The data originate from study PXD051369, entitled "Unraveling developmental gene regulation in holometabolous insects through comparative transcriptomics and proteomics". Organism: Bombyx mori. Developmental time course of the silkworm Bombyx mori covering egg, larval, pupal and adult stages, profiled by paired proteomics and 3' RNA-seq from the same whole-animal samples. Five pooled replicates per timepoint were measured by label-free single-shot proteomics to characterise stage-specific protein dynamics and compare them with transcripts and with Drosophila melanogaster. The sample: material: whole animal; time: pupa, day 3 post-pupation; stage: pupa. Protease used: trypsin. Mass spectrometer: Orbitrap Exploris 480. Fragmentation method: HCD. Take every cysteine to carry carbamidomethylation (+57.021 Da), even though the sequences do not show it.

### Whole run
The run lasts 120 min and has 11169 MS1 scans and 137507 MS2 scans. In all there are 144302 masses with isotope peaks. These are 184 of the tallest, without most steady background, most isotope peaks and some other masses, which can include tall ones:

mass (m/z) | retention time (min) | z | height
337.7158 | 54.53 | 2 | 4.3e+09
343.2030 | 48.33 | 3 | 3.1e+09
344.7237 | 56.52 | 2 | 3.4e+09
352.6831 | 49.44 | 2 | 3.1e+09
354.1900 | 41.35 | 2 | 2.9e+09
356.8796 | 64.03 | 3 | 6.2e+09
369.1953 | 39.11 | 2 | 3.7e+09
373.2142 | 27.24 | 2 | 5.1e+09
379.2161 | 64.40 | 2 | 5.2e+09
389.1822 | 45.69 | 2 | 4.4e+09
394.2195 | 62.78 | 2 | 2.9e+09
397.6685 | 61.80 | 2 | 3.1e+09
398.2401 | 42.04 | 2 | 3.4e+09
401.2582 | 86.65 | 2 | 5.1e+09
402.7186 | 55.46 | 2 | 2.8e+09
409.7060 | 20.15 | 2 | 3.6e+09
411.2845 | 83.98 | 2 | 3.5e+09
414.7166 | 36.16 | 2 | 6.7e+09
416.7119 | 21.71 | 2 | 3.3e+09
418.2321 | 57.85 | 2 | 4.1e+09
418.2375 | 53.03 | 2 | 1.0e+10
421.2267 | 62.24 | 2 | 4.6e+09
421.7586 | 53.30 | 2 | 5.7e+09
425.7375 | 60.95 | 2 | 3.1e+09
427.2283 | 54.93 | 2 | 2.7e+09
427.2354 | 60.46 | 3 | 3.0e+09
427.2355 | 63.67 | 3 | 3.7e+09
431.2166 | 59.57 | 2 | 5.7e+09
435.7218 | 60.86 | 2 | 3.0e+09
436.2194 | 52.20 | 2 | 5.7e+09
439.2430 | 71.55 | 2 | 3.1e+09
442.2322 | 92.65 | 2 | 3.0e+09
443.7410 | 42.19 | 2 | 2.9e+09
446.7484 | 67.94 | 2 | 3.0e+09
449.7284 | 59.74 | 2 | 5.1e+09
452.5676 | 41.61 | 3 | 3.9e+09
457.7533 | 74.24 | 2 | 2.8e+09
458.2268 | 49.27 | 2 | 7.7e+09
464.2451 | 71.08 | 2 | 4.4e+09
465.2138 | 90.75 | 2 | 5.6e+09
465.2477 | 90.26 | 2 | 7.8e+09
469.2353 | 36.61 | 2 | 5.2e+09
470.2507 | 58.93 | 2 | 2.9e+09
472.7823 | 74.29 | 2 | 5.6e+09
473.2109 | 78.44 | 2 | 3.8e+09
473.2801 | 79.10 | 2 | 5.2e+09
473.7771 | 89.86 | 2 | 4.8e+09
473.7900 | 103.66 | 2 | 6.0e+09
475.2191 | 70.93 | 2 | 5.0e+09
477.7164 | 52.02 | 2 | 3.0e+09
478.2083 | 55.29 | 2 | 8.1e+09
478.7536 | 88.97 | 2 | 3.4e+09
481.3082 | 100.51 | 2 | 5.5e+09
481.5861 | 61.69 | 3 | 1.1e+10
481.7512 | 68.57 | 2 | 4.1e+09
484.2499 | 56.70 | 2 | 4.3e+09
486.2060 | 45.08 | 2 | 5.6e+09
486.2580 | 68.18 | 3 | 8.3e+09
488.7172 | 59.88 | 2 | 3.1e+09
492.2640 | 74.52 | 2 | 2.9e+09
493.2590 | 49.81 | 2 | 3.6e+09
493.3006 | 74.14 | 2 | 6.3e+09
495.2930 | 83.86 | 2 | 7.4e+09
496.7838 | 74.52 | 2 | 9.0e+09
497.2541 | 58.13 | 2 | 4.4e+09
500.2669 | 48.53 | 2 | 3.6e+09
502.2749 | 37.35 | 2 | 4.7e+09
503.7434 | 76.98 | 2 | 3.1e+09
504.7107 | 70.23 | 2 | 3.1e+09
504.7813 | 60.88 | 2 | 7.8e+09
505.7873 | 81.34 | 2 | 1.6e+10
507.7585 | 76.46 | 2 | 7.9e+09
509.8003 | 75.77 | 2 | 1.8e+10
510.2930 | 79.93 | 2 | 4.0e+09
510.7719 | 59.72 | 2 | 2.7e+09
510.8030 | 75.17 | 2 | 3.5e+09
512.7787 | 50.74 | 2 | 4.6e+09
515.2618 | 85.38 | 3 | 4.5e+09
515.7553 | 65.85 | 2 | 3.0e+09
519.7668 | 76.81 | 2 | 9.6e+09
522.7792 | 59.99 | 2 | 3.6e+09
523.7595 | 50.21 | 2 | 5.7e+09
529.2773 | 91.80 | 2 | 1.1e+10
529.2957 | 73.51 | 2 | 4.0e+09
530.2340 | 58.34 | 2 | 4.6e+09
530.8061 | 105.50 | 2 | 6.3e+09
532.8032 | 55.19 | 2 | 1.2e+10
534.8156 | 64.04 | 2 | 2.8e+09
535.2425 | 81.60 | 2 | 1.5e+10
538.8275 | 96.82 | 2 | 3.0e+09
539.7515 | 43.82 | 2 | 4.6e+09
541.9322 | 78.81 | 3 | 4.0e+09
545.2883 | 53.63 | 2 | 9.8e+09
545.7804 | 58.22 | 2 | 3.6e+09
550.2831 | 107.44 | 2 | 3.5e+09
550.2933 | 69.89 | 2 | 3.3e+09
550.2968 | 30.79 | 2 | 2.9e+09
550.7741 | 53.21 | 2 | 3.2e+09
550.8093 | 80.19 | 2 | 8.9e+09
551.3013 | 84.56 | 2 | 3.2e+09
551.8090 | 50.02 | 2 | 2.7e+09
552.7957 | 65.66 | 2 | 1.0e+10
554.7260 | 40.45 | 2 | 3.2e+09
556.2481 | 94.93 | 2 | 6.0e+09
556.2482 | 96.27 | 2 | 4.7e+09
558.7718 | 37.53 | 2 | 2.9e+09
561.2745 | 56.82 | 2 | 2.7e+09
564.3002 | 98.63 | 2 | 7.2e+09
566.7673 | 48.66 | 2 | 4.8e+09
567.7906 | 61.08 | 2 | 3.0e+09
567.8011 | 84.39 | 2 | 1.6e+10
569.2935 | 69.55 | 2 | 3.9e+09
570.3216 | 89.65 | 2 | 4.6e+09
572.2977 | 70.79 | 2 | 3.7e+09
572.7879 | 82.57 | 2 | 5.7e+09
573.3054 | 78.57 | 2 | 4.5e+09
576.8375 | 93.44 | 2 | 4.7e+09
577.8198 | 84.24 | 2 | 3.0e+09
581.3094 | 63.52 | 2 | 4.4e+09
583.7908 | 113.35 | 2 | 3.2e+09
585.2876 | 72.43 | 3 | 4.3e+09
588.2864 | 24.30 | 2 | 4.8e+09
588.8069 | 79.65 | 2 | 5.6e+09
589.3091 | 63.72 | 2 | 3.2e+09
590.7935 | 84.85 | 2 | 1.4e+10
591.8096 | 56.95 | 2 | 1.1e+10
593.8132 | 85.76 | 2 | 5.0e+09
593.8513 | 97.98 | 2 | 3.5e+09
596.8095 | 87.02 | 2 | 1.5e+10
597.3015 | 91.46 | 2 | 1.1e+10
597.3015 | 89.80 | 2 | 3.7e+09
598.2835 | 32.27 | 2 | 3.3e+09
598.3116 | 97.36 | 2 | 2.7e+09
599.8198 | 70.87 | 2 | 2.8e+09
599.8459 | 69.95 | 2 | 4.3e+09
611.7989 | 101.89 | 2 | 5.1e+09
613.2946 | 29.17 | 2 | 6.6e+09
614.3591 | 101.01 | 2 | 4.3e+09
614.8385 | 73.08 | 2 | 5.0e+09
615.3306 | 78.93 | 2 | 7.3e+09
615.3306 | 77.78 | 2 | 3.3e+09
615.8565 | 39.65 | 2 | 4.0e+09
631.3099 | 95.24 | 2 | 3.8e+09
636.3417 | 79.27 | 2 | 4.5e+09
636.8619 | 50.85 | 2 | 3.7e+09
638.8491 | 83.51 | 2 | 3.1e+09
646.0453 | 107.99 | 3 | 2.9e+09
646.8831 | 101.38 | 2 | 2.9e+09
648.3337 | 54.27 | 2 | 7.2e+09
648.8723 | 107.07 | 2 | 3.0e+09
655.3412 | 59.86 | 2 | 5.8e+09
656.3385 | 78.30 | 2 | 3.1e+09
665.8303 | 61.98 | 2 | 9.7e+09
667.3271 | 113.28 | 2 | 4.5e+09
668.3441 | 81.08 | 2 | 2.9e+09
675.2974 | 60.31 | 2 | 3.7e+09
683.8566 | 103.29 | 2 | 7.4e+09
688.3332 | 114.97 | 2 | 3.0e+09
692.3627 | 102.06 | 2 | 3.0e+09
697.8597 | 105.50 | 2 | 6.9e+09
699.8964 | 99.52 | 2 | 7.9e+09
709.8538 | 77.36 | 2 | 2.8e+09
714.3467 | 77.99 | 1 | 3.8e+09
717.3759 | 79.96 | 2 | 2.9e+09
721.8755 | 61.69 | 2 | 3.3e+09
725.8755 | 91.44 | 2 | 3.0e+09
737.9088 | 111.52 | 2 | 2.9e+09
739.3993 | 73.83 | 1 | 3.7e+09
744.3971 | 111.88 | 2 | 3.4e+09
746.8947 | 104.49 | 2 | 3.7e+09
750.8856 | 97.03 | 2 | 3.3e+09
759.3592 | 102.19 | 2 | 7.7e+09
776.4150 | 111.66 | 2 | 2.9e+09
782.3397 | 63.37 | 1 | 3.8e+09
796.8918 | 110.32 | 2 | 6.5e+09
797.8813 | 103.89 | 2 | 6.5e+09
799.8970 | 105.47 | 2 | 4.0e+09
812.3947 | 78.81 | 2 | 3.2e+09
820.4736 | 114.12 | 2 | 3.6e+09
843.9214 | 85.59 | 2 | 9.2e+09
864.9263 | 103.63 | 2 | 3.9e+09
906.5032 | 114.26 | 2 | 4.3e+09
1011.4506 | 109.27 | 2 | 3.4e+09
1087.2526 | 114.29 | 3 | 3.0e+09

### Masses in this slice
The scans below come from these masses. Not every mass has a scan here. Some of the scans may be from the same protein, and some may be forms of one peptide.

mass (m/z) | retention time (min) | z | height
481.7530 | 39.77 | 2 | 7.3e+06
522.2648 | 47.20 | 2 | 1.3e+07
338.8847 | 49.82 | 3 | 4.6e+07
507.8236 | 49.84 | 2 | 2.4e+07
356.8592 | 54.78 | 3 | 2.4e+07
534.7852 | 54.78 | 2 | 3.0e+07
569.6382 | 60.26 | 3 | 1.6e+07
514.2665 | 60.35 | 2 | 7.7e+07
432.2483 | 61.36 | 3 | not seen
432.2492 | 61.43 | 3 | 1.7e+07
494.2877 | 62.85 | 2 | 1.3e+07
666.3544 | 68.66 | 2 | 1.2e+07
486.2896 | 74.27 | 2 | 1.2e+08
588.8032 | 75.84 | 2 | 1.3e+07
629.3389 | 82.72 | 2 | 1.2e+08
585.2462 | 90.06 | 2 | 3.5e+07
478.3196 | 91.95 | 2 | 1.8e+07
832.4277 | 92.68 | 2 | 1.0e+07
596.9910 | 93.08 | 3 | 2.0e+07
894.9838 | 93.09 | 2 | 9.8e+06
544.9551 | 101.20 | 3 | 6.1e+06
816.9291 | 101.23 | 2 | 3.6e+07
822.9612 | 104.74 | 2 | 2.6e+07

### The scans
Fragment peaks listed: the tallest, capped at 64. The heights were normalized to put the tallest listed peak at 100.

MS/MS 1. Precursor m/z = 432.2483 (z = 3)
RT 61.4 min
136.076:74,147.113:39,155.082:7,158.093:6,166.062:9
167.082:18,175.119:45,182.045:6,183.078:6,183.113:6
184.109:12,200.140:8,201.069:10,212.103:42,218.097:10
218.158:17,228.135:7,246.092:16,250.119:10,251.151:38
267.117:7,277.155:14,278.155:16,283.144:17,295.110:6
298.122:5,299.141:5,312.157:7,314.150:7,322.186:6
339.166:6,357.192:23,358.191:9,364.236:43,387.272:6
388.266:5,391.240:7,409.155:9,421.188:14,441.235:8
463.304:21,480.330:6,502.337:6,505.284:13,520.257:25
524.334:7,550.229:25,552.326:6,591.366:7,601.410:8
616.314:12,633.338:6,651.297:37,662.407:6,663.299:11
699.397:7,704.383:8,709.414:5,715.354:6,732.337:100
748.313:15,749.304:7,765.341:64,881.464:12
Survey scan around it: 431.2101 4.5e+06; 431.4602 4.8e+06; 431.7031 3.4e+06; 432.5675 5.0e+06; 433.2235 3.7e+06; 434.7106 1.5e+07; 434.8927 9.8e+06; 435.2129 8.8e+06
Matched peaks: 147.113 -> y1; 251.151 -> b2; 278.155 -> y2; 314.150 -> int(AQN); 364.236 -> b3; 391.240 -> y3; 463.304 -> b4; 505.284 -> y4; 591.366 -> b5; 616.314 -> y5-NH3; 633.338 -> y5; 662.407 -> b6; 704.383 -> y6
Ranked matches:
  IHLVQAQNLMK	0.99
Source protein: Extended synaptotagmin-2 (A0A8R2R4Z5)

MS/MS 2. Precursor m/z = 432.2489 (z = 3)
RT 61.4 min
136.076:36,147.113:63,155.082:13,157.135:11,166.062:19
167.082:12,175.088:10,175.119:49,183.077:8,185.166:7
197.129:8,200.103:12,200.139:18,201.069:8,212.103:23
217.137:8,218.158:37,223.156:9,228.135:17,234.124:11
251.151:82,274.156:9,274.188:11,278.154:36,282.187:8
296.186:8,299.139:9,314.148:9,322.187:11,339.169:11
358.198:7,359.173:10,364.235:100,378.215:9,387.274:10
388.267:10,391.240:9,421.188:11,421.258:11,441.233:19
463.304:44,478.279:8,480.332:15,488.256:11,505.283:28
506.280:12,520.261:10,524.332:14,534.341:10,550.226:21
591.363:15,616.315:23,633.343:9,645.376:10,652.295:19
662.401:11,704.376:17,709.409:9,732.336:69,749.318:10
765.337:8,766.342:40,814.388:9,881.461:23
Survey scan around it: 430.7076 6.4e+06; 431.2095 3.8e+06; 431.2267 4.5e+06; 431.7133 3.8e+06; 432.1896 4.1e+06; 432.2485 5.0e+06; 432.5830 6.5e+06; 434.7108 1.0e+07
Same precursor as scan 1 and at about the same time. The peaks in common include scan 1's b5, b6, y1, y2, y3, y4, y5 and y6.
Matched peaks: 147.113 -> y1; 223.156 -> a2; 251.151 -> b2; 278.154 -> y2; 296.186 -> b5(2+); 314.148 -> int(AQN); 359.173 -> int(NLM); 364.235 -> b3; 391.240 -> y3; 463.304 -> b4; 478.279 -> int(HLVQ); 488.256 -> y4-NH3; 505.283 -> y4; 591.363 -> b5; 616.315 -> y5-NH3; 633.343 -> y5; 645.376 -> b6-NH3; 662.401 -> b6; 704.376 -> y6
Ranked matches:
  IHLVQAQNLMK	0.99
Source protein: Extended synaptotagmin-2 (A0A8R2R4Z5)

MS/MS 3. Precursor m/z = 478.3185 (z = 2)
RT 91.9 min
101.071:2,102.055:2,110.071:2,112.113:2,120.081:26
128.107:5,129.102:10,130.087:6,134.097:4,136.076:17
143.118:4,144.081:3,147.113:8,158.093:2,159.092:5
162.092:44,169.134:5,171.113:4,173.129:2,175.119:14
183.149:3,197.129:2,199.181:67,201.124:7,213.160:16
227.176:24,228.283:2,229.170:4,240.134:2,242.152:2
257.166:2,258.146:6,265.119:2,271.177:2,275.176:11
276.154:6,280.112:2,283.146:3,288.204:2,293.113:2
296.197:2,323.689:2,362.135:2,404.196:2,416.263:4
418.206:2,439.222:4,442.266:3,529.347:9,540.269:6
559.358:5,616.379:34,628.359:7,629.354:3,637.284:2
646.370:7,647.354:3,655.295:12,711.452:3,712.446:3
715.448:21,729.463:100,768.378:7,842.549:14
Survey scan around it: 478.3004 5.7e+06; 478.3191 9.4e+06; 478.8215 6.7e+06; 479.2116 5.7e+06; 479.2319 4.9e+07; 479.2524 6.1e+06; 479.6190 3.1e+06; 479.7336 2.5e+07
Matched peaks: 101.071 -> Imm-Q; 158.093 -> y1-NH3; 173.129 -> int(LS-CO); 175.119 -> y1; 199.181 -> a2; 201.124 -> int(LS); 227.176 -> b2; 242.152 -> int(LQ); 271.177 -> y2-NH3; 288.204 -> y2; 416.263 -> y3; 442.266 -> int(LSLQ); 529.347 -> y4; 616.379 -> y5; 711.452 -> y6-H2O; 729.463 -> y6; 842.549 -> y7
Ranked matches:
  IILSLQLR	0.99
Source protein: Extended synaptotagmin-2 (A0A8R2R4Z5)

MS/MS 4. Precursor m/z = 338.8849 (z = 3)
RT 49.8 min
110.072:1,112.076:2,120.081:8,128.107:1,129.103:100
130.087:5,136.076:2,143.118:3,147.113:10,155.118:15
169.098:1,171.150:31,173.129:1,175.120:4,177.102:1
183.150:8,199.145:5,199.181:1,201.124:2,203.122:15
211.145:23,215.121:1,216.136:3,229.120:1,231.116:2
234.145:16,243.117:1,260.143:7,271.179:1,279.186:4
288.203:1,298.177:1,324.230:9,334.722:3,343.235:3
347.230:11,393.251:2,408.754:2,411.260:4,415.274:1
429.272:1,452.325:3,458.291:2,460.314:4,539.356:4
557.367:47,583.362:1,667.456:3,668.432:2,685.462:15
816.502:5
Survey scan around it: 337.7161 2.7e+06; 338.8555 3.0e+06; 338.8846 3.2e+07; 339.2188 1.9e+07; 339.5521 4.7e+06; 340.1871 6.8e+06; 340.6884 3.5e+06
Matched peaks: 129.103 -> y1-H2O; 130.087 -> y1-NH3; 147.113 -> y1; 171.150 -> a2; 173.129 -> int(IS-CO); 183.150 -> int(PL-CO); 199.145 -> b2; 201.124 -> int(IS); 203.122 -> int(VM-CO); 211.145 -> int(PL); 216.136 -> y2-H2O; 231.116 -> int(VM); 234.145 -> y2; 260.143 -> int(MK); 279.186 -> y5(2+); 324.230 -> int(PLI); 334.722 -> y6-NH3(2+); 343.235 -> y6(2+); 347.230 -> y3; 408.754 -> y7(2+); 411.260 -> int(PLIS); 452.325 -> int(KPLI); 458.291 -> y8(2+); 460.314 -> y4; 539.356 -> y5-H2O; 557.367 -> y5; 667.456 -> y6-H2O; 668.432 -> y6-NH3; 685.462 -> y6; 816.502 -> y7
Ranked matches:
  VVMKPLISK	0.99
Source protein: Extended synaptotagmin-2 (A0A8R2R4Z5)

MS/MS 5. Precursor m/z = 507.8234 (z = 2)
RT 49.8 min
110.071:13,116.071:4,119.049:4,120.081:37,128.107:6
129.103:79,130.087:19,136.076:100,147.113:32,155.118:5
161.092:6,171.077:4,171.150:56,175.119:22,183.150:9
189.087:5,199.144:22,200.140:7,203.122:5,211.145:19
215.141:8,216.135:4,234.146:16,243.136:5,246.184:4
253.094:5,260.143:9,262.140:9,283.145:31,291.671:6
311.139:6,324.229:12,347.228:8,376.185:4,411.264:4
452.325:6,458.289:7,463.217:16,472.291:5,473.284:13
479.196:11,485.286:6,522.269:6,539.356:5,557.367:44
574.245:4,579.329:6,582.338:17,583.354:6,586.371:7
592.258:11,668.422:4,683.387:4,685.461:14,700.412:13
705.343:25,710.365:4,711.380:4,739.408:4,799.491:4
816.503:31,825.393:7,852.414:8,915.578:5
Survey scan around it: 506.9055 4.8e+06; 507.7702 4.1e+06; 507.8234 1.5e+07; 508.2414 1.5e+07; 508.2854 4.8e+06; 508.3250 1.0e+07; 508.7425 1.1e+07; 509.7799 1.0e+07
The same neutral mass as scan 4, in a different charge state and at about the same time. Shared peaks include scan 4's b2, y1, y2, y3, y5, y6, y7 and y8(2+).
Matched peaks: 129.103 -> y1-H2O; 130.087 -> y1-NH3; 147.113 -> y1; 171.150 -> a2; 199.144 -> b2; 216.135 -> y2-H2O; 234.146 -> y2; 324.229 -> int(PLI); 347.228 -> y3; 411.264 -> int(PLIS); 452.325 -> int(KPLI); 458.289 -> y8(2+); 539.356 -> y5-H2O; 557.367 -> y5; 668.422 -> b6; 685.461 -> y6; 816.503 -> y7; 915.578 -> y8
Ranked matches:
  VVMKPLISK	0.99
Source protein: Extended synaptotagmin-2 (A0A8R2R4Z5)
Probable co-eluting peptide: YFLESNDK, 2+, precursor 508.24. Ions: 262.140 -> y2; 311.139 -> b2; 376.185 -> y3; 463.217 -> y4; 592.258 -> y5; 705.343 -> y6; 852.414 -> y7

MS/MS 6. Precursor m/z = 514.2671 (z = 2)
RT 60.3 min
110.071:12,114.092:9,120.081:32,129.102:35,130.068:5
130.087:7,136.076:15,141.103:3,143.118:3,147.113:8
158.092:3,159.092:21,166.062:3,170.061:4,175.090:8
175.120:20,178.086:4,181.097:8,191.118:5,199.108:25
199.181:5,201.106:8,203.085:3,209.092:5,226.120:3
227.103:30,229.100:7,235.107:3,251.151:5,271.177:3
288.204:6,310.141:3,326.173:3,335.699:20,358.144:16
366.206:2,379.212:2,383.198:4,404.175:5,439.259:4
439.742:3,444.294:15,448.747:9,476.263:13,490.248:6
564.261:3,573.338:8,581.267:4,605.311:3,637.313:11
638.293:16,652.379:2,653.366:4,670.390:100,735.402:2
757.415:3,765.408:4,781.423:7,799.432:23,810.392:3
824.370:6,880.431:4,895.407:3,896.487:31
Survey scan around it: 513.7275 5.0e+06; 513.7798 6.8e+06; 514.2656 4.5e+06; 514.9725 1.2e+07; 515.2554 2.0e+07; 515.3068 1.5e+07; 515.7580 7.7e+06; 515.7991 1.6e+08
Matched peaks: 158.092 -> y1-NH3; 175.120 -> y1; 199.108 -> int(PE-CO); 201.106 -> a2; 209.092 -> int(PE-H2O); 227.103 -> int(PE); 229.100 -> b2; 271.177 -> y2-NH3; 288.204 -> y2; 335.699 -> y6(2+); 358.144 -> b3; 439.742 -> y8-H2O(2+); 444.294 -> y4; 448.747 -> y8(2+); 573.338 -> y5; 652.379 -> y6-H2O; 653.366 -> y6-NH3; 670.390 -> y6; 781.423 -> y7-H2O; 799.432 -> y7; 896.487 -> y8
Ranked matches:
  MPEPEGVLR	0.99
Source protein: Extended synaptotagmin-2 (A0A8R2R4Z5)

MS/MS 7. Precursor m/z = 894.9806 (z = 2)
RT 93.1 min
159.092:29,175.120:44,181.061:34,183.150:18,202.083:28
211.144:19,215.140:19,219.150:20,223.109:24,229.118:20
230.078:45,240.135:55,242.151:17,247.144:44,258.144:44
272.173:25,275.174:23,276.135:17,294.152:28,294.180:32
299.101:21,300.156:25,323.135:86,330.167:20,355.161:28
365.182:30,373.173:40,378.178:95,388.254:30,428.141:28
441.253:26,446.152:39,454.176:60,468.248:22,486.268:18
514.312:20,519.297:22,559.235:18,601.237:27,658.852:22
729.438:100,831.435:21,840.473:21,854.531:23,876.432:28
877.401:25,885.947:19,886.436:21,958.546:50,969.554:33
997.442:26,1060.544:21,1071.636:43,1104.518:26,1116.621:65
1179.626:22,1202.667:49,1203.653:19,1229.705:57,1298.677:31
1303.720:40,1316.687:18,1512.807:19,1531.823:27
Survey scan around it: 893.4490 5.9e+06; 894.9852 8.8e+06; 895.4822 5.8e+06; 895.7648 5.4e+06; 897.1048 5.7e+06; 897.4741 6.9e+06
Matched peaks: 240.135 -> b2-H2O; 258.144 -> b2; 275.174 -> y2; 330.167 -> int(DLT); 355.161 -> b3-H2O; 373.173 -> b3; 388.254 -> y3; 468.248 -> b4-H2O; 486.268 -> b4; 519.297 -> y4; 729.438 -> y6; 831.435 -> b7; 840.473 -> y7-NH3; 958.546 -> y8; 1060.544 -> b9; 1071.636 -> y9; 1202.667 -> y10; 1303.720 -> y11; 1531.823 -> y13
Ranked matches:
  EKDLTMLTQPLMLQK	0.99
Source protein: Extended synaptotagmin-2 (A0A8R2R4Z5)

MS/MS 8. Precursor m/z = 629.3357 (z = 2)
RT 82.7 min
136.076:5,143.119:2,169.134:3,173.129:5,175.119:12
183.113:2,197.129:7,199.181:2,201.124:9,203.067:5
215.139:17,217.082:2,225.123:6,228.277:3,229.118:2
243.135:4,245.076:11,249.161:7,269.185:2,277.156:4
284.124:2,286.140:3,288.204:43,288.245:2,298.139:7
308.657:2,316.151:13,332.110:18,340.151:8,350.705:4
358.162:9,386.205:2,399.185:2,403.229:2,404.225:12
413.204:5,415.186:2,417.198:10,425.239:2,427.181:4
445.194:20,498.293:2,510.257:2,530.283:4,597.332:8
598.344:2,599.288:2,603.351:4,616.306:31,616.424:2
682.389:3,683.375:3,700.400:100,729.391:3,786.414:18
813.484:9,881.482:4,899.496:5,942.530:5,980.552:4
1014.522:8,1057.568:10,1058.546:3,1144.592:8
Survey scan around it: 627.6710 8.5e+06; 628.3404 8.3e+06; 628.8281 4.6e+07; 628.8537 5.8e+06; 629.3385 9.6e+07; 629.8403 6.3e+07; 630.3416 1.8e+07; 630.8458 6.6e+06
Matched peaks: 173.129 -> a2; 175.119 -> y1; 183.113 -> b2-H2O; 201.124 -> b2; 203.067 -> int(SD); 217.082 -> int(DE-CO); 229.118 -> int(DL); 245.076 -> int(DE); 288.204 -> y2; 298.139 -> b3-H2O; 316.151 -> b3; 332.110 -> int(SDE); 350.705 -> y6(2+); 386.205 -> y3-NH3; 403.229 -> y3; 413.204 -> int(PTVD); 417.198 -> a4; 427.181 -> b4-H2O; 445.194 -> b4; 603.351 -> y5; 682.389 -> y6-H2O; 683.375 -> y6-NH3; 700.400 -> y6; 813.484 -> y7; 942.530 -> y8; 1144.592 -> y10
Ranked matches:
  LSDEIPTVDLR	0.90
Source protein: Extended synaptotagmin-2 (A0A8R2R4Z5)
Probable co-eluting peptide: EIDIGIPDATGR, 2+, precursor 628.83. Ions: 243.135 -> b2; 358.162 -> b3; 404.225 -> y4; 616.306 -> y6; 729.391 -> y7; 786.414 -> y8; 899.496 -> y9; 1014.522 -> y10

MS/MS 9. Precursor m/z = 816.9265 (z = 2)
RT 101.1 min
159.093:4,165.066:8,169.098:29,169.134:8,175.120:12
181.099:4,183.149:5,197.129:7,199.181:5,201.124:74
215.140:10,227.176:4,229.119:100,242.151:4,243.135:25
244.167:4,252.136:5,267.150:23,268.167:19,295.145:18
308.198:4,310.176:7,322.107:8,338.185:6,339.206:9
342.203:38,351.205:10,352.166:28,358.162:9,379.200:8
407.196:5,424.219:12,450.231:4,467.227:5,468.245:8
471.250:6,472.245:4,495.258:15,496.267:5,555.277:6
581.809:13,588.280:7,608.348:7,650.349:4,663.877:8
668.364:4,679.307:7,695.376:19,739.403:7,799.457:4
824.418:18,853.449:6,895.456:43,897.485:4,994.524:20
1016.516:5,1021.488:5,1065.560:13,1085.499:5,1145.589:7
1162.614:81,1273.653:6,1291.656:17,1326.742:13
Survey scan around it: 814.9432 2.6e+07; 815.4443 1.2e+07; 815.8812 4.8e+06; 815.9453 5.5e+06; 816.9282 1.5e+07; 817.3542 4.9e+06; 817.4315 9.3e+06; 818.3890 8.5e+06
Matched peaks: 169.098 -> int(PA); 199.181 -> int(LI-CO); 201.124 -> a2; 215.140 -> int(IE-CO); 227.176 -> int(LI); 229.119 -> b2; 242.151 -> int(AVA); 243.135 -> int(IE); 268.167 -> int(PAV); 310.176 -> y2; 339.206 -> int(PAVA); 342.203 -> b3; 407.196 -> y3-NH3; 424.219 -> y3; 468.245 -> int(PAVAE); 471.250 -> b4; 495.258 -> y4; 555.277 -> int(PAVAES); 581.809 -> y11(2+); 608.348 -> y5; 695.376 -> y6; 824.418 -> y7; 895.456 -> y8; 994.524 -> y9; 1065.560 -> y10; 1145.589 -> y11-NH3; 1162.614 -> y11; 1273.653 -> y12-H2O; 1291.656 -> y12
Ranked matches:
  DLIEPAVAESLANYK	0.99
Source protein: Extended synaptotagmin-2 (A0A8R2R4Z5)

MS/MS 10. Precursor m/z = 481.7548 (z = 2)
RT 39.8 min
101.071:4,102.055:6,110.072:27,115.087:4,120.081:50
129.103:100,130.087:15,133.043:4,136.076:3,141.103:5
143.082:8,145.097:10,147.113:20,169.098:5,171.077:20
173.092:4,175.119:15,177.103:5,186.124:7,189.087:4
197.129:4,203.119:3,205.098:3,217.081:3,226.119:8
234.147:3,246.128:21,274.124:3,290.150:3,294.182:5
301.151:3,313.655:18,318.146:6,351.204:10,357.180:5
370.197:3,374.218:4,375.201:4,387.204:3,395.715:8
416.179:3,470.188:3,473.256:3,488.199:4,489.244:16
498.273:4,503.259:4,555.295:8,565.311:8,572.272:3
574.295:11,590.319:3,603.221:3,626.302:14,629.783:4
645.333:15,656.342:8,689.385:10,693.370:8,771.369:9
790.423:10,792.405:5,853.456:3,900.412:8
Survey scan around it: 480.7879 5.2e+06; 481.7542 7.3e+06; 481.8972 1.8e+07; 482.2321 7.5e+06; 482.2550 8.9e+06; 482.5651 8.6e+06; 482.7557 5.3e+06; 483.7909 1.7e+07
Matched peaks: 101.071 -> Imm-Q; 102.055 -> Imm-E; 129.103 -> y1-H2O; 130.087 -> y1-NH3; 133.043 -> a1; 147.113 -> y1; 234.147 -> y2; 246.128 -> a2; 274.124 -> b2; 590.319 -> y5; 689.385 -> y6
Ranked matches:
  CIVEQVSK	0.75
  anything else	0.25
Source protein: Extended synaptotagmin-2 (A0A8R2R4Z5), if the peptide is right

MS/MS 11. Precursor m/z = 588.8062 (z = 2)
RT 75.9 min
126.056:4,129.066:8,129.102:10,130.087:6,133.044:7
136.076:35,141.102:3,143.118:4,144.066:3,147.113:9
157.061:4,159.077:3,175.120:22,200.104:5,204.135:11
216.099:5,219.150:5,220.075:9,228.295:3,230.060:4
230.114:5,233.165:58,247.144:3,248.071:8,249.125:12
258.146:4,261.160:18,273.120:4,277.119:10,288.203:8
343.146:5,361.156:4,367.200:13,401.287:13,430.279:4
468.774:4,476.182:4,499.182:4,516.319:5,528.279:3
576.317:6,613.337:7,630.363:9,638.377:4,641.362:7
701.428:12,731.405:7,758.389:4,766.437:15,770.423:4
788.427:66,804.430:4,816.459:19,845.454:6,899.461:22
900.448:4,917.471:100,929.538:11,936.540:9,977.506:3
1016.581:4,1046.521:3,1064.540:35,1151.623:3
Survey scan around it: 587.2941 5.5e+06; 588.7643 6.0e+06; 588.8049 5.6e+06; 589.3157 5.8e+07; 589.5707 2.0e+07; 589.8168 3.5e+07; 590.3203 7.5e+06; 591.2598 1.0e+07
Matched peaks: 133.044 -> a1; 175.120 -> y1; 220.075 -> a2; 230.060 -> b2-H2O; 248.071 -> b2; 343.146 -> b3-H2O; 361.156 -> b3; 476.182 -> b4; 701.428 -> y6; 816.459 -> y7; 929.538 -> y8; 1016.581 -> y9
Ranked matches:
  CSLDISQVVR	0.99
Source protein: Extended synaptotagmin-2 (A0A8R2R4Z5)
Probable co-eluting peptide: IFEGTNDILR, 2+, precursor 589.31. Ions: 261.160 -> b2; 288.203 -> y2; 401.287 -> y3; 516.319 -> y4; 630.363 -> y5; 731.405 -> y6; 788.427 -> y7; 917.471 -> y8; 1064.540 -> y9

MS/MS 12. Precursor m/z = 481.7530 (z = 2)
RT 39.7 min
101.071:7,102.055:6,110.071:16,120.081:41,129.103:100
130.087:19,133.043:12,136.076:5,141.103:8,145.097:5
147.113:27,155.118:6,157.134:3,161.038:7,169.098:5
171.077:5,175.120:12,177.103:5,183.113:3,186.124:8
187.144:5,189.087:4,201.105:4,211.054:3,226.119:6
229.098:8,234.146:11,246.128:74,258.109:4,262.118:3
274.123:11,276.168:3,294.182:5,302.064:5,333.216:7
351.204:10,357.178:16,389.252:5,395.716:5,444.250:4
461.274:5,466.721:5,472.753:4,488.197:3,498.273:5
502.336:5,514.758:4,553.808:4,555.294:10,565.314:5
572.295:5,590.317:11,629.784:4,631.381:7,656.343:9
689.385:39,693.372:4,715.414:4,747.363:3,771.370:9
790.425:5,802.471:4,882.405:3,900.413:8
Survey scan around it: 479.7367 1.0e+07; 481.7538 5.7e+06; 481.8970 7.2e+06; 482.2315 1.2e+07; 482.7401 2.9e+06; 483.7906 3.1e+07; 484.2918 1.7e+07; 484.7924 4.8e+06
Matched peaks: 101.071 -> Imm-Q; 102.055 -> Imm-E; 129.103 -> y1-H2O; 130.087 -> y1-NH3; 133.043 -> a1; 147.113 -> y1; 234.146 -> y2; 246.128 -> a2; 274.123 -> b2; 333.216 -> y3; 357.178 -> int(VEQ); 444.250 -> y4-NH3; 461.274 -> y4; 472.753 -> parent-H2O(2+); 590.317 -> y5; 689.385 -> y6; 802.471 -> y7
Ranked matches:
  CIVEQVSK	0.99
Source protein: Extended synaptotagmin-2 (A0A8R2R4Z5)

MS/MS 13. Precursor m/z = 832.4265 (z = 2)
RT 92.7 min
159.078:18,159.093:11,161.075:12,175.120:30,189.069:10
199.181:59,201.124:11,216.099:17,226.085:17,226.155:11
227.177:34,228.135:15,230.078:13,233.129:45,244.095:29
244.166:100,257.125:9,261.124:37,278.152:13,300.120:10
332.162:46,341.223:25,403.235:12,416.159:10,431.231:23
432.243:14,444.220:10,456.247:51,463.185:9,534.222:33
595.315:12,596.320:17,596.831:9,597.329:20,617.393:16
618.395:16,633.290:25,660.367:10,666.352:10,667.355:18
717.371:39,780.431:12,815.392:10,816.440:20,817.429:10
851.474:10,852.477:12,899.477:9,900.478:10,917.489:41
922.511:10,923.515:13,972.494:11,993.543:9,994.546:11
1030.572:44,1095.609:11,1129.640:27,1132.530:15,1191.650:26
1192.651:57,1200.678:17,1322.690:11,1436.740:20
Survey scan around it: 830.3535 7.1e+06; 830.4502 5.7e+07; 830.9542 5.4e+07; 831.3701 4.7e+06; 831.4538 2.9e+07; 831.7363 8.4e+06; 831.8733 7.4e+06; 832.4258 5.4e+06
Matched peaks: 159.093 -> Imm-W; 228.135 -> int(VGA); 257.125 -> int(GAQ); 300.120 -> b3; 332.162 -> int(PYA); 431.231 -> int(PYAV); 463.185 -> b4; 534.222 -> b5; 633.290 -> b6; 717.371 -> y6; 816.440 -> y7; 899.477 -> y8-H2O; 900.478 -> y8-H2O isotope; 917.489 -> y8; 1030.572 -> y9; 1129.640 -> y10; 1200.678 -> y11
Ranked matches:
  SDPYAVITVGAQQWK isolated at M+1	0.99
Source protein: Extended synaptotagmin-2 (A0A8R2R4Z5)

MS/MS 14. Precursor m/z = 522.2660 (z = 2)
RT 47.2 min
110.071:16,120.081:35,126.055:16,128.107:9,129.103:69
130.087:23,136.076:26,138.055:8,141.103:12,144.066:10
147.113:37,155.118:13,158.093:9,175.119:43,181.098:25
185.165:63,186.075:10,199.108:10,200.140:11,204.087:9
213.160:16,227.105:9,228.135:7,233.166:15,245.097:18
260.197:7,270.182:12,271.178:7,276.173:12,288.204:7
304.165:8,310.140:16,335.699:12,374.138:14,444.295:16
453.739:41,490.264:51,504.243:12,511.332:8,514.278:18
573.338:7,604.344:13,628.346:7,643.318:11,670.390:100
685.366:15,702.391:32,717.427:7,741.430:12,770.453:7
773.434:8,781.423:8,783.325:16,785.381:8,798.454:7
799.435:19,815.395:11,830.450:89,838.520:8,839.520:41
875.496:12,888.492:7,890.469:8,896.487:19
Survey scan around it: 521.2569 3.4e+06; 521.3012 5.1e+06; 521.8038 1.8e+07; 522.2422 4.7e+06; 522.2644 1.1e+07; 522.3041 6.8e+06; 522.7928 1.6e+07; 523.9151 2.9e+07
Relative to scan 6, the neutral mass is about 16.00 Da heavier. The peaks in common include scan 6's y1, y2, y4, y5, y6, y6(2+), y7 and y8. Moved by the same mass: scan 6's b2 to 245.097, b3 to 374.138.
Matched peaks: 158.093 -> y1-NH3; 175.119 -> y1; 181.098 -> b2-CH4SO; 245.097 -> b2; 271.178 -> y2-NH3; 288.204 -> y2; 310.140 -> b3-CH4SO; 335.699 -> y6(2+); 374.138 -> b3; 444.295 -> y4; 490.264 -> parent-CH4SO(2+); 573.338 -> y5; 670.390 -> y6; 781.423 -> y7-H2O; 799.435 -> y7; 896.487 -> y8
Ranked matches:
  M[Oxidation]PEPEGVLR	0.99
Source protein: Extended synaptotagmin-2 (A0A8R2R4Z5)
Probable co-eluting peptide: LVGAGGTAAGLR, 2+, precursor 521.80. Ions: 213.160 -> b2; 270.182 -> b3; 702.391 -> y8; 773.434 -> y9; 830.450 -> y10

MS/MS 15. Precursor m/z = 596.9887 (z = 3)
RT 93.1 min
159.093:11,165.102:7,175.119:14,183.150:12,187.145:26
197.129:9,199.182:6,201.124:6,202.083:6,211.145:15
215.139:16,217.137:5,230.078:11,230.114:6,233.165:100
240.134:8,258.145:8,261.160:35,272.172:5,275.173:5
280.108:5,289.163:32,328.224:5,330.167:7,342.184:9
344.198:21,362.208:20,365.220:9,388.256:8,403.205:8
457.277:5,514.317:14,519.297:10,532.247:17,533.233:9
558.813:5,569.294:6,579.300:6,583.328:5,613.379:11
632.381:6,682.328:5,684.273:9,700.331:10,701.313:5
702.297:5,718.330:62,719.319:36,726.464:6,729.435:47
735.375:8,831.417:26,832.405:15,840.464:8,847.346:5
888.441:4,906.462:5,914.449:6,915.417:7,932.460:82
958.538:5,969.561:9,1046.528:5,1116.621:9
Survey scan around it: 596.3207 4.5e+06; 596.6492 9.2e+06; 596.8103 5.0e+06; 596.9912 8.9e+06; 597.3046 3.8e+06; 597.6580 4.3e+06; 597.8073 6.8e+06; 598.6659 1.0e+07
The same neutral mass as scan 7, at another charge and at about the same time. Shared peaks include that scan's b2, y2, y3, y4, y6 and y8.
Matched peaks: 240.134 -> b2-H2O; 258.145 -> b2; 275.173 -> y2; 330.167 -> int(DLT); 342.184 -> int(PLM); 365.220 -> y6(2+); 388.256 -> y3; 519.297 -> y4; 569.294 -> b5-H2O; 579.300 -> b10(2+); 583.328 -> int(PLMLQ); 632.381 -> y5; 700.331 -> b6-H2O; 701.313 -> b6-NH3; 729.435 -> y6; 840.464 -> y7-NH3; 958.538 -> y8
Ranked matches:
  EKDLTMLTQPLMLQK	0.90
Source protein: Extended synaptotagmin-2 (A0A8R2R4Z5)
Probable co-eluting peptide: FITLWENNR, 2+, precursor 596.81. Ions: 175.119 -> y1; 261.160 -> b2; 289.163 -> y2; 362.208 -> b3; 403.205 -> y3; 532.247 -> y4; 718.330 -> y5; 831.417 -> y6; 932.460 -> y7

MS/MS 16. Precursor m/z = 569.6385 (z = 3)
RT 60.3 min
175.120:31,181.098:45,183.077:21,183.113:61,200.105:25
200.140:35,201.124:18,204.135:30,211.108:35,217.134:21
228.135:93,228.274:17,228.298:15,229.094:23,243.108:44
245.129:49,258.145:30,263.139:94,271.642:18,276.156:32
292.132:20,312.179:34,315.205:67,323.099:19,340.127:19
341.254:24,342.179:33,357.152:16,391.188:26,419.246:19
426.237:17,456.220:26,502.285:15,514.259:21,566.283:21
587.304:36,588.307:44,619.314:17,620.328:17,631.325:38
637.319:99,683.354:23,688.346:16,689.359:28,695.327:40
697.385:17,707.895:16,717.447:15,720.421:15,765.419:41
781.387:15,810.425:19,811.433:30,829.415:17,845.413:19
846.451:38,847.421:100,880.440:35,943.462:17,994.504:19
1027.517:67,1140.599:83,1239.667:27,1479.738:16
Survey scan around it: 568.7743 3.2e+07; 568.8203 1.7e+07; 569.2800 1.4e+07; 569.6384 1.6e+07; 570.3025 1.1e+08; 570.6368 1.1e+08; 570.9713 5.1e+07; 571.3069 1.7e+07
Matched peaks: 200.140 -> a2; 204.135 -> y2; 211.108 -> b2-NH3; 228.135 -> b2; 276.156 -> b5-NH3(2+); 342.179 -> b6(2+); 683.354 -> b6; 943.462 -> b8
Ranked matches:
  VQSRPDPYLM[Oxidation]VTVGK isolated at M+1	0.50
  anything else	0.50
Source protein: Extended synaptotagmin-2 (A0A8R2R4Z5), if the peptide is right

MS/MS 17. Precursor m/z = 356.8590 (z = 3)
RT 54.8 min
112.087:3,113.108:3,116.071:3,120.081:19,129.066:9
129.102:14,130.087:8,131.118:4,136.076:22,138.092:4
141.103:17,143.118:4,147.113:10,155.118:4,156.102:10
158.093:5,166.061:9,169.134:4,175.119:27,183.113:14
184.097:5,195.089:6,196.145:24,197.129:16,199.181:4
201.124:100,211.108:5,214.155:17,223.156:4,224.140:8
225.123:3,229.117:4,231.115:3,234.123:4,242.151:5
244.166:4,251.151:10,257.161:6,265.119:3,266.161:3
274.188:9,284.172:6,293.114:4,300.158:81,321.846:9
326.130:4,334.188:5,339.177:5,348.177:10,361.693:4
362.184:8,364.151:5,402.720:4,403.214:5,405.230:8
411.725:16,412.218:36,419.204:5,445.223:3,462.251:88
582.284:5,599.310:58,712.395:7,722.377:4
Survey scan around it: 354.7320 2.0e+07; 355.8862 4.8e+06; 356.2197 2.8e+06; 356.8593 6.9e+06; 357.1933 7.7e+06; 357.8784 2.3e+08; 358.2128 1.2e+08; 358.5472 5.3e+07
Matched peaks: 112.087 -> Imm-R-NH3; 158.093 -> y1-NH3; 175.119 -> y1; 195.089 -> int(HG); 201.124 -> a2; 211.108 -> b2-H2O; 214.155 -> int(LQ-CO); 223.156 -> int(IH-CO); 229.117 -> b2; 231.115 -> int(MV); 242.151 -> int(LQ); 251.151 -> int(IH); 257.161 -> y2-NH3; 274.188 -> y2; 300.158 -> y5(2+); 326.130 -> int(HGM); 405.230 -> y3; 412.218 -> y7-NH3(2+); 445.223 -> y4-NH3; 462.251 -> y4; 582.284 -> y5-NH3; 599.310 -> y5; 712.395 -> y6
Ranked matches:
  DLQIHGMVR	0.99
Source protein: Extended synaptotagmin-2 (A0A8R2R4Z5)

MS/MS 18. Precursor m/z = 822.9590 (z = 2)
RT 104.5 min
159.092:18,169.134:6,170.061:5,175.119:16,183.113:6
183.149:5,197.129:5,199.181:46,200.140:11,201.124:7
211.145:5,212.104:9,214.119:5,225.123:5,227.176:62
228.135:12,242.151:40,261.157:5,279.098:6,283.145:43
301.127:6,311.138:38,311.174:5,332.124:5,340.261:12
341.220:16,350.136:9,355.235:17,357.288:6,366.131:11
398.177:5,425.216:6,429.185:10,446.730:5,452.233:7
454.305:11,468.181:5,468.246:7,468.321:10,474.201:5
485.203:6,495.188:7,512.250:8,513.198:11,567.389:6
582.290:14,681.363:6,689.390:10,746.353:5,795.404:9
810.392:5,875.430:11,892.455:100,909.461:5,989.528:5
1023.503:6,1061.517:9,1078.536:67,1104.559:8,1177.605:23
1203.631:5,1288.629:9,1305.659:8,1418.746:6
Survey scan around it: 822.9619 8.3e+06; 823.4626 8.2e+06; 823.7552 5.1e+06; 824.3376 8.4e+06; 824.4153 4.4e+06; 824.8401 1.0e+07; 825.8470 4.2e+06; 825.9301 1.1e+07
Matched peaks: 159.092 -> Imm-W; 199.181 -> a2; 200.140 -> y2-H2O; 201.124 -> y2-NH3; 212.104 -> int(PN); 214.119 -> int(NV); 227.176 -> b2; 242.151 -> int(LQ); 311.174 -> int(PNV); 340.261 -> b3; 341.220 -> int(LQV); 355.235 -> int(LLQ); 425.216 -> int(PNVN); 446.730 -> y8(2+); 454.305 -> int(LLQV); 468.246 -> y4; 468.321 -> b4; 512.250 -> int(PNVNS); 567.389 -> b5; 582.290 -> y5; 681.363 -> y6; 795.404 -> y7; 875.430 -> y8-NH3; 892.455 -> y8; 1061.517 -> y9-NH3; 1078.536 -> y9; 1177.605 -> y10; 1288.629 -> y11-NH3; 1305.659 -> y11; 1418.746 -> y12
Ranked matches:
  ILLQVWPNVNSYAK	0.99
Source protein: Extended synaptotagmin-2 (A0A8R2R4Z5)
Probable co-eluting peptide: LNHSPFNVNIEVDSNVASDAVVK, 3+, precursor 823.42. Ions: 228.135 -> b2; 689.390 -> y7; 810.392 -> b7; 909.461 -> b8; 989.528 -> y10; 1023.503 -> b9; 1104.559 -> y11; 1203.631 -> y12

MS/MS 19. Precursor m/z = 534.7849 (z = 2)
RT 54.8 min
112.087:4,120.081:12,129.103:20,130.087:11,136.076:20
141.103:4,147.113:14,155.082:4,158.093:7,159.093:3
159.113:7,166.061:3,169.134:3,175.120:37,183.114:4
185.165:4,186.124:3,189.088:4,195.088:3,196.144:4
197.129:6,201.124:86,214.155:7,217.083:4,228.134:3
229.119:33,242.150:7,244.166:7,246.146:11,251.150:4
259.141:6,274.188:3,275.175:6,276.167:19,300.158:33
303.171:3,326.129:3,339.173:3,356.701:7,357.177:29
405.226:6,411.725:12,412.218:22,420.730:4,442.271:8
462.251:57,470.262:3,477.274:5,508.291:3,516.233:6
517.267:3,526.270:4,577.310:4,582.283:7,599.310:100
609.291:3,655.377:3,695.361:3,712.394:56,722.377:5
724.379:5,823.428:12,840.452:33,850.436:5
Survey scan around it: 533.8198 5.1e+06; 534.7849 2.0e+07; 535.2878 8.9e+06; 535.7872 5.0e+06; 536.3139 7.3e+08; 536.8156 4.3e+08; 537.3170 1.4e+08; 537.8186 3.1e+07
Same neutral mass as scan 17, in a different charge state and at about the same time. Recurring here: scan 17's b2, y1, y2, y3, y4, y5, y5(2+) and y6.
Matched peaks: 112.087 -> Imm-R-NH3; 158.093 -> y1-NH3; 175.120 -> y1; 195.088 -> int(HG); 201.124 -> a2; 214.155 -> int(LQ-CO); 229.119 -> b2; 242.150 -> int(LQ); 251.150 -> int(IH); 274.188 -> y2; 300.158 -> y5(2+); 326.129 -> int(HGM); 356.701 -> y6(2+); 357.177 -> b3; 405.226 -> y3; 412.218 -> y7-NH3(2+); 420.730 -> y7(2+); 442.271 -> a4; 462.251 -> y4; 470.262 -> b4; 477.274 -> y8(2+); 526.270 -> parent-NH3(2+); 582.283 -> y5-NH3; 599.310 -> y5; 695.361 -> y6-NH3; 712.394 -> y6; 823.428 -> y7-NH3; 840.452 -> y7
Ranked matches:
  DLQIHGMVR	0.99
Source protein: Extended synaptotagmin-2 (A0A8R2R4Z5)

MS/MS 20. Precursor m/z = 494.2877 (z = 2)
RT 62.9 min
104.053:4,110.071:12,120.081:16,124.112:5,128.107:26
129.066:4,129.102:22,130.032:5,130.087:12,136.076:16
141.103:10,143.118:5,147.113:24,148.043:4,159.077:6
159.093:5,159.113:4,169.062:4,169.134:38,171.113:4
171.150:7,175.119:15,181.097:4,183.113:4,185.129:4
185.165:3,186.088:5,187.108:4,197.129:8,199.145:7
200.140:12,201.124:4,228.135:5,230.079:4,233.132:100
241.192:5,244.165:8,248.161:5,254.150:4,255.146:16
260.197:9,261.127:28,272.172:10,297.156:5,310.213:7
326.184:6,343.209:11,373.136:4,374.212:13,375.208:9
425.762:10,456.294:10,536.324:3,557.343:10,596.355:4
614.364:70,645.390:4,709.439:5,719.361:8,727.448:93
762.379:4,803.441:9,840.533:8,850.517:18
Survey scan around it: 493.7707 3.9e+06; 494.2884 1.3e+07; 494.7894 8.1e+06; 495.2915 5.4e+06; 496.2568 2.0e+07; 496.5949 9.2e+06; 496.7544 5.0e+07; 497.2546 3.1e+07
Matched peaks: 104.053 -> Imm-M; 143.118 -> int(LG-CO); 159.077 -> int(GT); 171.113 -> int(LG); 175.119 -> y1; 185.129 -> int(IA); 197.129 -> b2-CH4SO; 233.132 -> a2; 255.146 -> y2-NH3; 261.127 -> b2; 272.172 -> y2; 310.213 -> b3-CH4SO; 326.184 -> y3-NH3; 343.209 -> y3; 374.212 -> b3; 456.294 -> y4; 557.343 -> y5; 596.355 -> y6-H2O; 614.364 -> y6; 709.439 -> y7-H2O; 727.448 -> y7; 840.533 -> y8
Ranked matches:
  M[Oxidation]ILGTIAPR	0.99
Source protein: Extended synaptotagmin-2 (A0A8R2R4Z5)

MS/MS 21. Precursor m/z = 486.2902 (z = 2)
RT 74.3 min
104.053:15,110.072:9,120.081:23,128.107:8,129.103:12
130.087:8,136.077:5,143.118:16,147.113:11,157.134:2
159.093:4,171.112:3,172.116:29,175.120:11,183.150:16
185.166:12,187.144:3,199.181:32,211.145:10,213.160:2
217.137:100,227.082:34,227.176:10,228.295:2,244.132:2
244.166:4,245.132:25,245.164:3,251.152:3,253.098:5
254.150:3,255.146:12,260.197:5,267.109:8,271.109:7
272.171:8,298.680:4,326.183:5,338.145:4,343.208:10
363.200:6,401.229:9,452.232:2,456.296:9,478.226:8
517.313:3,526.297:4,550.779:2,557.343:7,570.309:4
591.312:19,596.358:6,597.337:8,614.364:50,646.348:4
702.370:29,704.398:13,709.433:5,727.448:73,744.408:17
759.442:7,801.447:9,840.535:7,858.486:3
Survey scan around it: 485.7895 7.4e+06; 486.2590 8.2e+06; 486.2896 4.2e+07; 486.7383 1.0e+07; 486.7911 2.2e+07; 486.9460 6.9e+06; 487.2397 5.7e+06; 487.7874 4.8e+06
Relative to scan 20, this peptide measures about 15.99 Da lighter. Recurring here: scan 20's y1, y2, y3, y4, y5, y6, y7 and y8. Shifted by that mass: scan 20's b2 to 245.132.
Matched peaks: 104.053 -> Imm-M; 143.118 -> int(LG-CO); 171.112 -> int(LG); 175.120 -> y1; 199.181 -> int(IL-CO); 217.137 -> a2; 227.176 -> int(IL); 245.132 -> b2; 255.146 -> y2-NH3; 272.171 -> y2; 298.680 -> y6-H2O(2+); 326.183 -> y3-NH3; 343.208 -> y3; 456.296 -> y4; 557.343 -> y5; 596.358 -> y6-H2O; 597.337 -> y6-NH3; 614.364 -> y6; 709.433 -> y7-H2O; 727.448 -> y7; 840.535 -> y8
Ranked matches:
  MILGTIAPR	0.99
Source protein: Extended synaptotagmin-2 (A0A8R2R4Z5)

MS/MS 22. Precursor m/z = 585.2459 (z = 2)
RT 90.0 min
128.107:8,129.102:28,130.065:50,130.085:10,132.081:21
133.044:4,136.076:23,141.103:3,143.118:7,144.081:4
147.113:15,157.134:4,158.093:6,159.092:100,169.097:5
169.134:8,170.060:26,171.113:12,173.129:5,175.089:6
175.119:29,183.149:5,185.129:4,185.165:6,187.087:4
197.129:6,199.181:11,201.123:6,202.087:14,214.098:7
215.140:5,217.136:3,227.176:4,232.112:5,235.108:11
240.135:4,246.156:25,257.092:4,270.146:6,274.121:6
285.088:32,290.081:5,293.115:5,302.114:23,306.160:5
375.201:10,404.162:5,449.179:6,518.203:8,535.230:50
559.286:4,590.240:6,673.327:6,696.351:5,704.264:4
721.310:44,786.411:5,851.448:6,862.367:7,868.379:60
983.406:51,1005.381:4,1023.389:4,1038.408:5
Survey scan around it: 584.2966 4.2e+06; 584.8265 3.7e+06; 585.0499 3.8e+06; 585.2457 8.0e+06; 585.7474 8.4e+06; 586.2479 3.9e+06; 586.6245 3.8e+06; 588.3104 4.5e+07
Matched peaks: 133.044 -> Imm-C(cam); 158.093 -> y1-NH3; 159.092 -> Imm-W; 175.119 -> y1; 246.156 -> y2; 274.121 -> a2; 290.081 -> int(CE); 302.114 -> b2; 375.201 -> y3; 449.179 -> b3; 518.203 -> y4-NH3; 535.230 -> y4; 721.310 -> y5; 868.379 -> y6; 983.406 -> y7
Ranked matches:
  WDFWCEAR	0.99
Source protein: Extended synaptotagmin-2 (A0A8R2R4Z5)

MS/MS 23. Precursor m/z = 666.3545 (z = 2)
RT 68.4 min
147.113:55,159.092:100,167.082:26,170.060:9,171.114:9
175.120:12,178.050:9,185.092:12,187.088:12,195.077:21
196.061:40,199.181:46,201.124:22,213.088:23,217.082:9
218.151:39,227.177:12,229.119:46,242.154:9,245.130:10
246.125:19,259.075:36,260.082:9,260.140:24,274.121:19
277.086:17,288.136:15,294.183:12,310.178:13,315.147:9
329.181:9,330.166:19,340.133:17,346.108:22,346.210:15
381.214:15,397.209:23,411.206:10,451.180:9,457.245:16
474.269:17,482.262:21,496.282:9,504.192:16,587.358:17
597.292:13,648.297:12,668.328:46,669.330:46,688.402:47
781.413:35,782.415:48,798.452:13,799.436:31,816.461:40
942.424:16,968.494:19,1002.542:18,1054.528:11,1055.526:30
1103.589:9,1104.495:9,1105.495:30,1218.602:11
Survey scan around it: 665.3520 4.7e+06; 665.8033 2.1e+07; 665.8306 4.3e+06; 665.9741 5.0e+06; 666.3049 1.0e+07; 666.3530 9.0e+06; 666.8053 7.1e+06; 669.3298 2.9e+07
Matched peaks: 147.113 -> y1; 159.092 -> Imm-W; 201.124 -> a2; 218.151 -> y2; 229.119 -> b2; 294.183 -> y5(2+); 329.181 -> y3-NH3; 330.166 -> b3; 346.210 -> y3; 457.245 -> y4-NH3; 474.269 -> y4; 587.358 -> y5; 688.402 -> y6; 798.452 -> y7-H2O; 799.436 -> y7-NH3; 816.461 -> y7; 968.494 -> b8-H2O; 1002.542 -> y8; 1103.589 -> y9
Ranked matches:
  LDTWQTLQQAK	0.99
Source protein: Extended synaptotagmin-2 (A0A8R2R4Z5)
Probable co-eluting peptide: EM[Oxidation]SWIADTYAK, 2+, precursor 665.80. Ions: 277.086 -> b2; 381.214 -> y3; 482.262 -> y4; 597.292 -> y5; 668.328 -> y6; 781.413 -> y7; 1054.528 -> y9

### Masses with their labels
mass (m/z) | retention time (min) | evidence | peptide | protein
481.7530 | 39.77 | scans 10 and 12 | CIVEQVSK | Extended synaptotagmin-2 (A0A8R2R4Z5)
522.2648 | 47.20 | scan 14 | M[Oxidation]PEPEGVLR | Extended synaptotagmin-2 (A0A8R2R4Z5)
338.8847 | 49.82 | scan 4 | VVMKPLISK | Extended synaptotagmin-2 (A0A8R2R4Z5)
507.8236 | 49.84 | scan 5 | VVMKPLISK | Extended synaptotagmin-2 (A0A8R2R4Z5)
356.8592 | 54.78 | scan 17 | DLQIHGMVR | Extended synaptotagmin-2 (A0A8R2R4Z5)
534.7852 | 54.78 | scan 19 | DLQIHGMVR | Extended synaptotagmin-2 (A0A8R2R4Z5)
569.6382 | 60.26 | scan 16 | VQSRPDPYLM[Oxidation]VTVGK isolated at M+1 (uncertain) | Extended synaptotagmin-2 (A0A8R2R4Z5), if the peptide is right
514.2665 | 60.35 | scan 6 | MPEPEGVLR | Extended synaptotagmin-2 (A0A8R2R4Z5)
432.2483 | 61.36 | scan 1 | IHLVQAQNLMK | Extended synaptotagmin-2 (A0A8R2R4Z5)
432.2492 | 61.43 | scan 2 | IHLVQAQNLMK | Extended synaptotagmin-2 (A0A8R2R4Z5)
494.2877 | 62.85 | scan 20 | M[Oxidation]ILGTIAPR | Extended synaptotagmin-2 (A0A8R2R4Z5)
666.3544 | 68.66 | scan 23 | LDTWQTLQQAK | Extended synaptotagmin-2 (A0A8R2R4Z5)
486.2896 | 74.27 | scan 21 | MILGTIAPR | Extended synaptotagmin-2 (A0A8R2R4Z5)
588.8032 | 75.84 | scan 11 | CSLDISQVVR | Extended synaptotagmin-2 (A0A8R2R4Z5)
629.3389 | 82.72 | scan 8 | LSDEIPTVDLR | Extended synaptotagmin-2 (A0A8R2R4Z5)
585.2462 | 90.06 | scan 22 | WDFWCEAR | Extended synaptotagmin-2 (A0A8R2R4Z5)
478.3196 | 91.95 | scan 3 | IILSLQLR | Extended synaptotagmin-2 (A0A8R2R4Z5)
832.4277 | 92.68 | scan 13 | SDPYAVITVGAQQWK isolated at M+1 | Extended synaptotagmin-2 (A0A8R2R4Z5)
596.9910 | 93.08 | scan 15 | EKDLTMLTQPLMLQK | Extended synaptotagmin-2 (A0A8R2R4Z5)
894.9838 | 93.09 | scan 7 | EKDLTMLTQPLMLQK | Extended synaptotagmin-2 (A0A8R2R4Z5)
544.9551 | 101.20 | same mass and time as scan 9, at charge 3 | DLIEPAVAESLANYK | Extended synaptotagmin-2 (A0A8R2R4Z5)
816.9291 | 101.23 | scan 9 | DLIEPAVAESLANYK | Extended synaptotagmin-2 (A0A8R2R4Z5)
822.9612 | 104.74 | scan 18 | ILLQVWPNVNSYAK | Extended synaptotagmin-2 (A0A8R2R4Z5)

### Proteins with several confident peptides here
- Scans 1, 2, 3, 4, 5, 6, 7, 8, 9, 11, 12, 13, 14, 15, 17, 18, 19, 20, 21, 22 and 23: 15 peptides of Extended synaptotagmin-2 (A0A8R2R4Z5). These scans cover residues 116-129, 134-148, 157-165, 208-225, 265-272, 284-314, 325-339, 351-358, 386-395, 399-409, 536-550 and 557-564 of its 823 residues. Scans 10 and 16 may belong here too.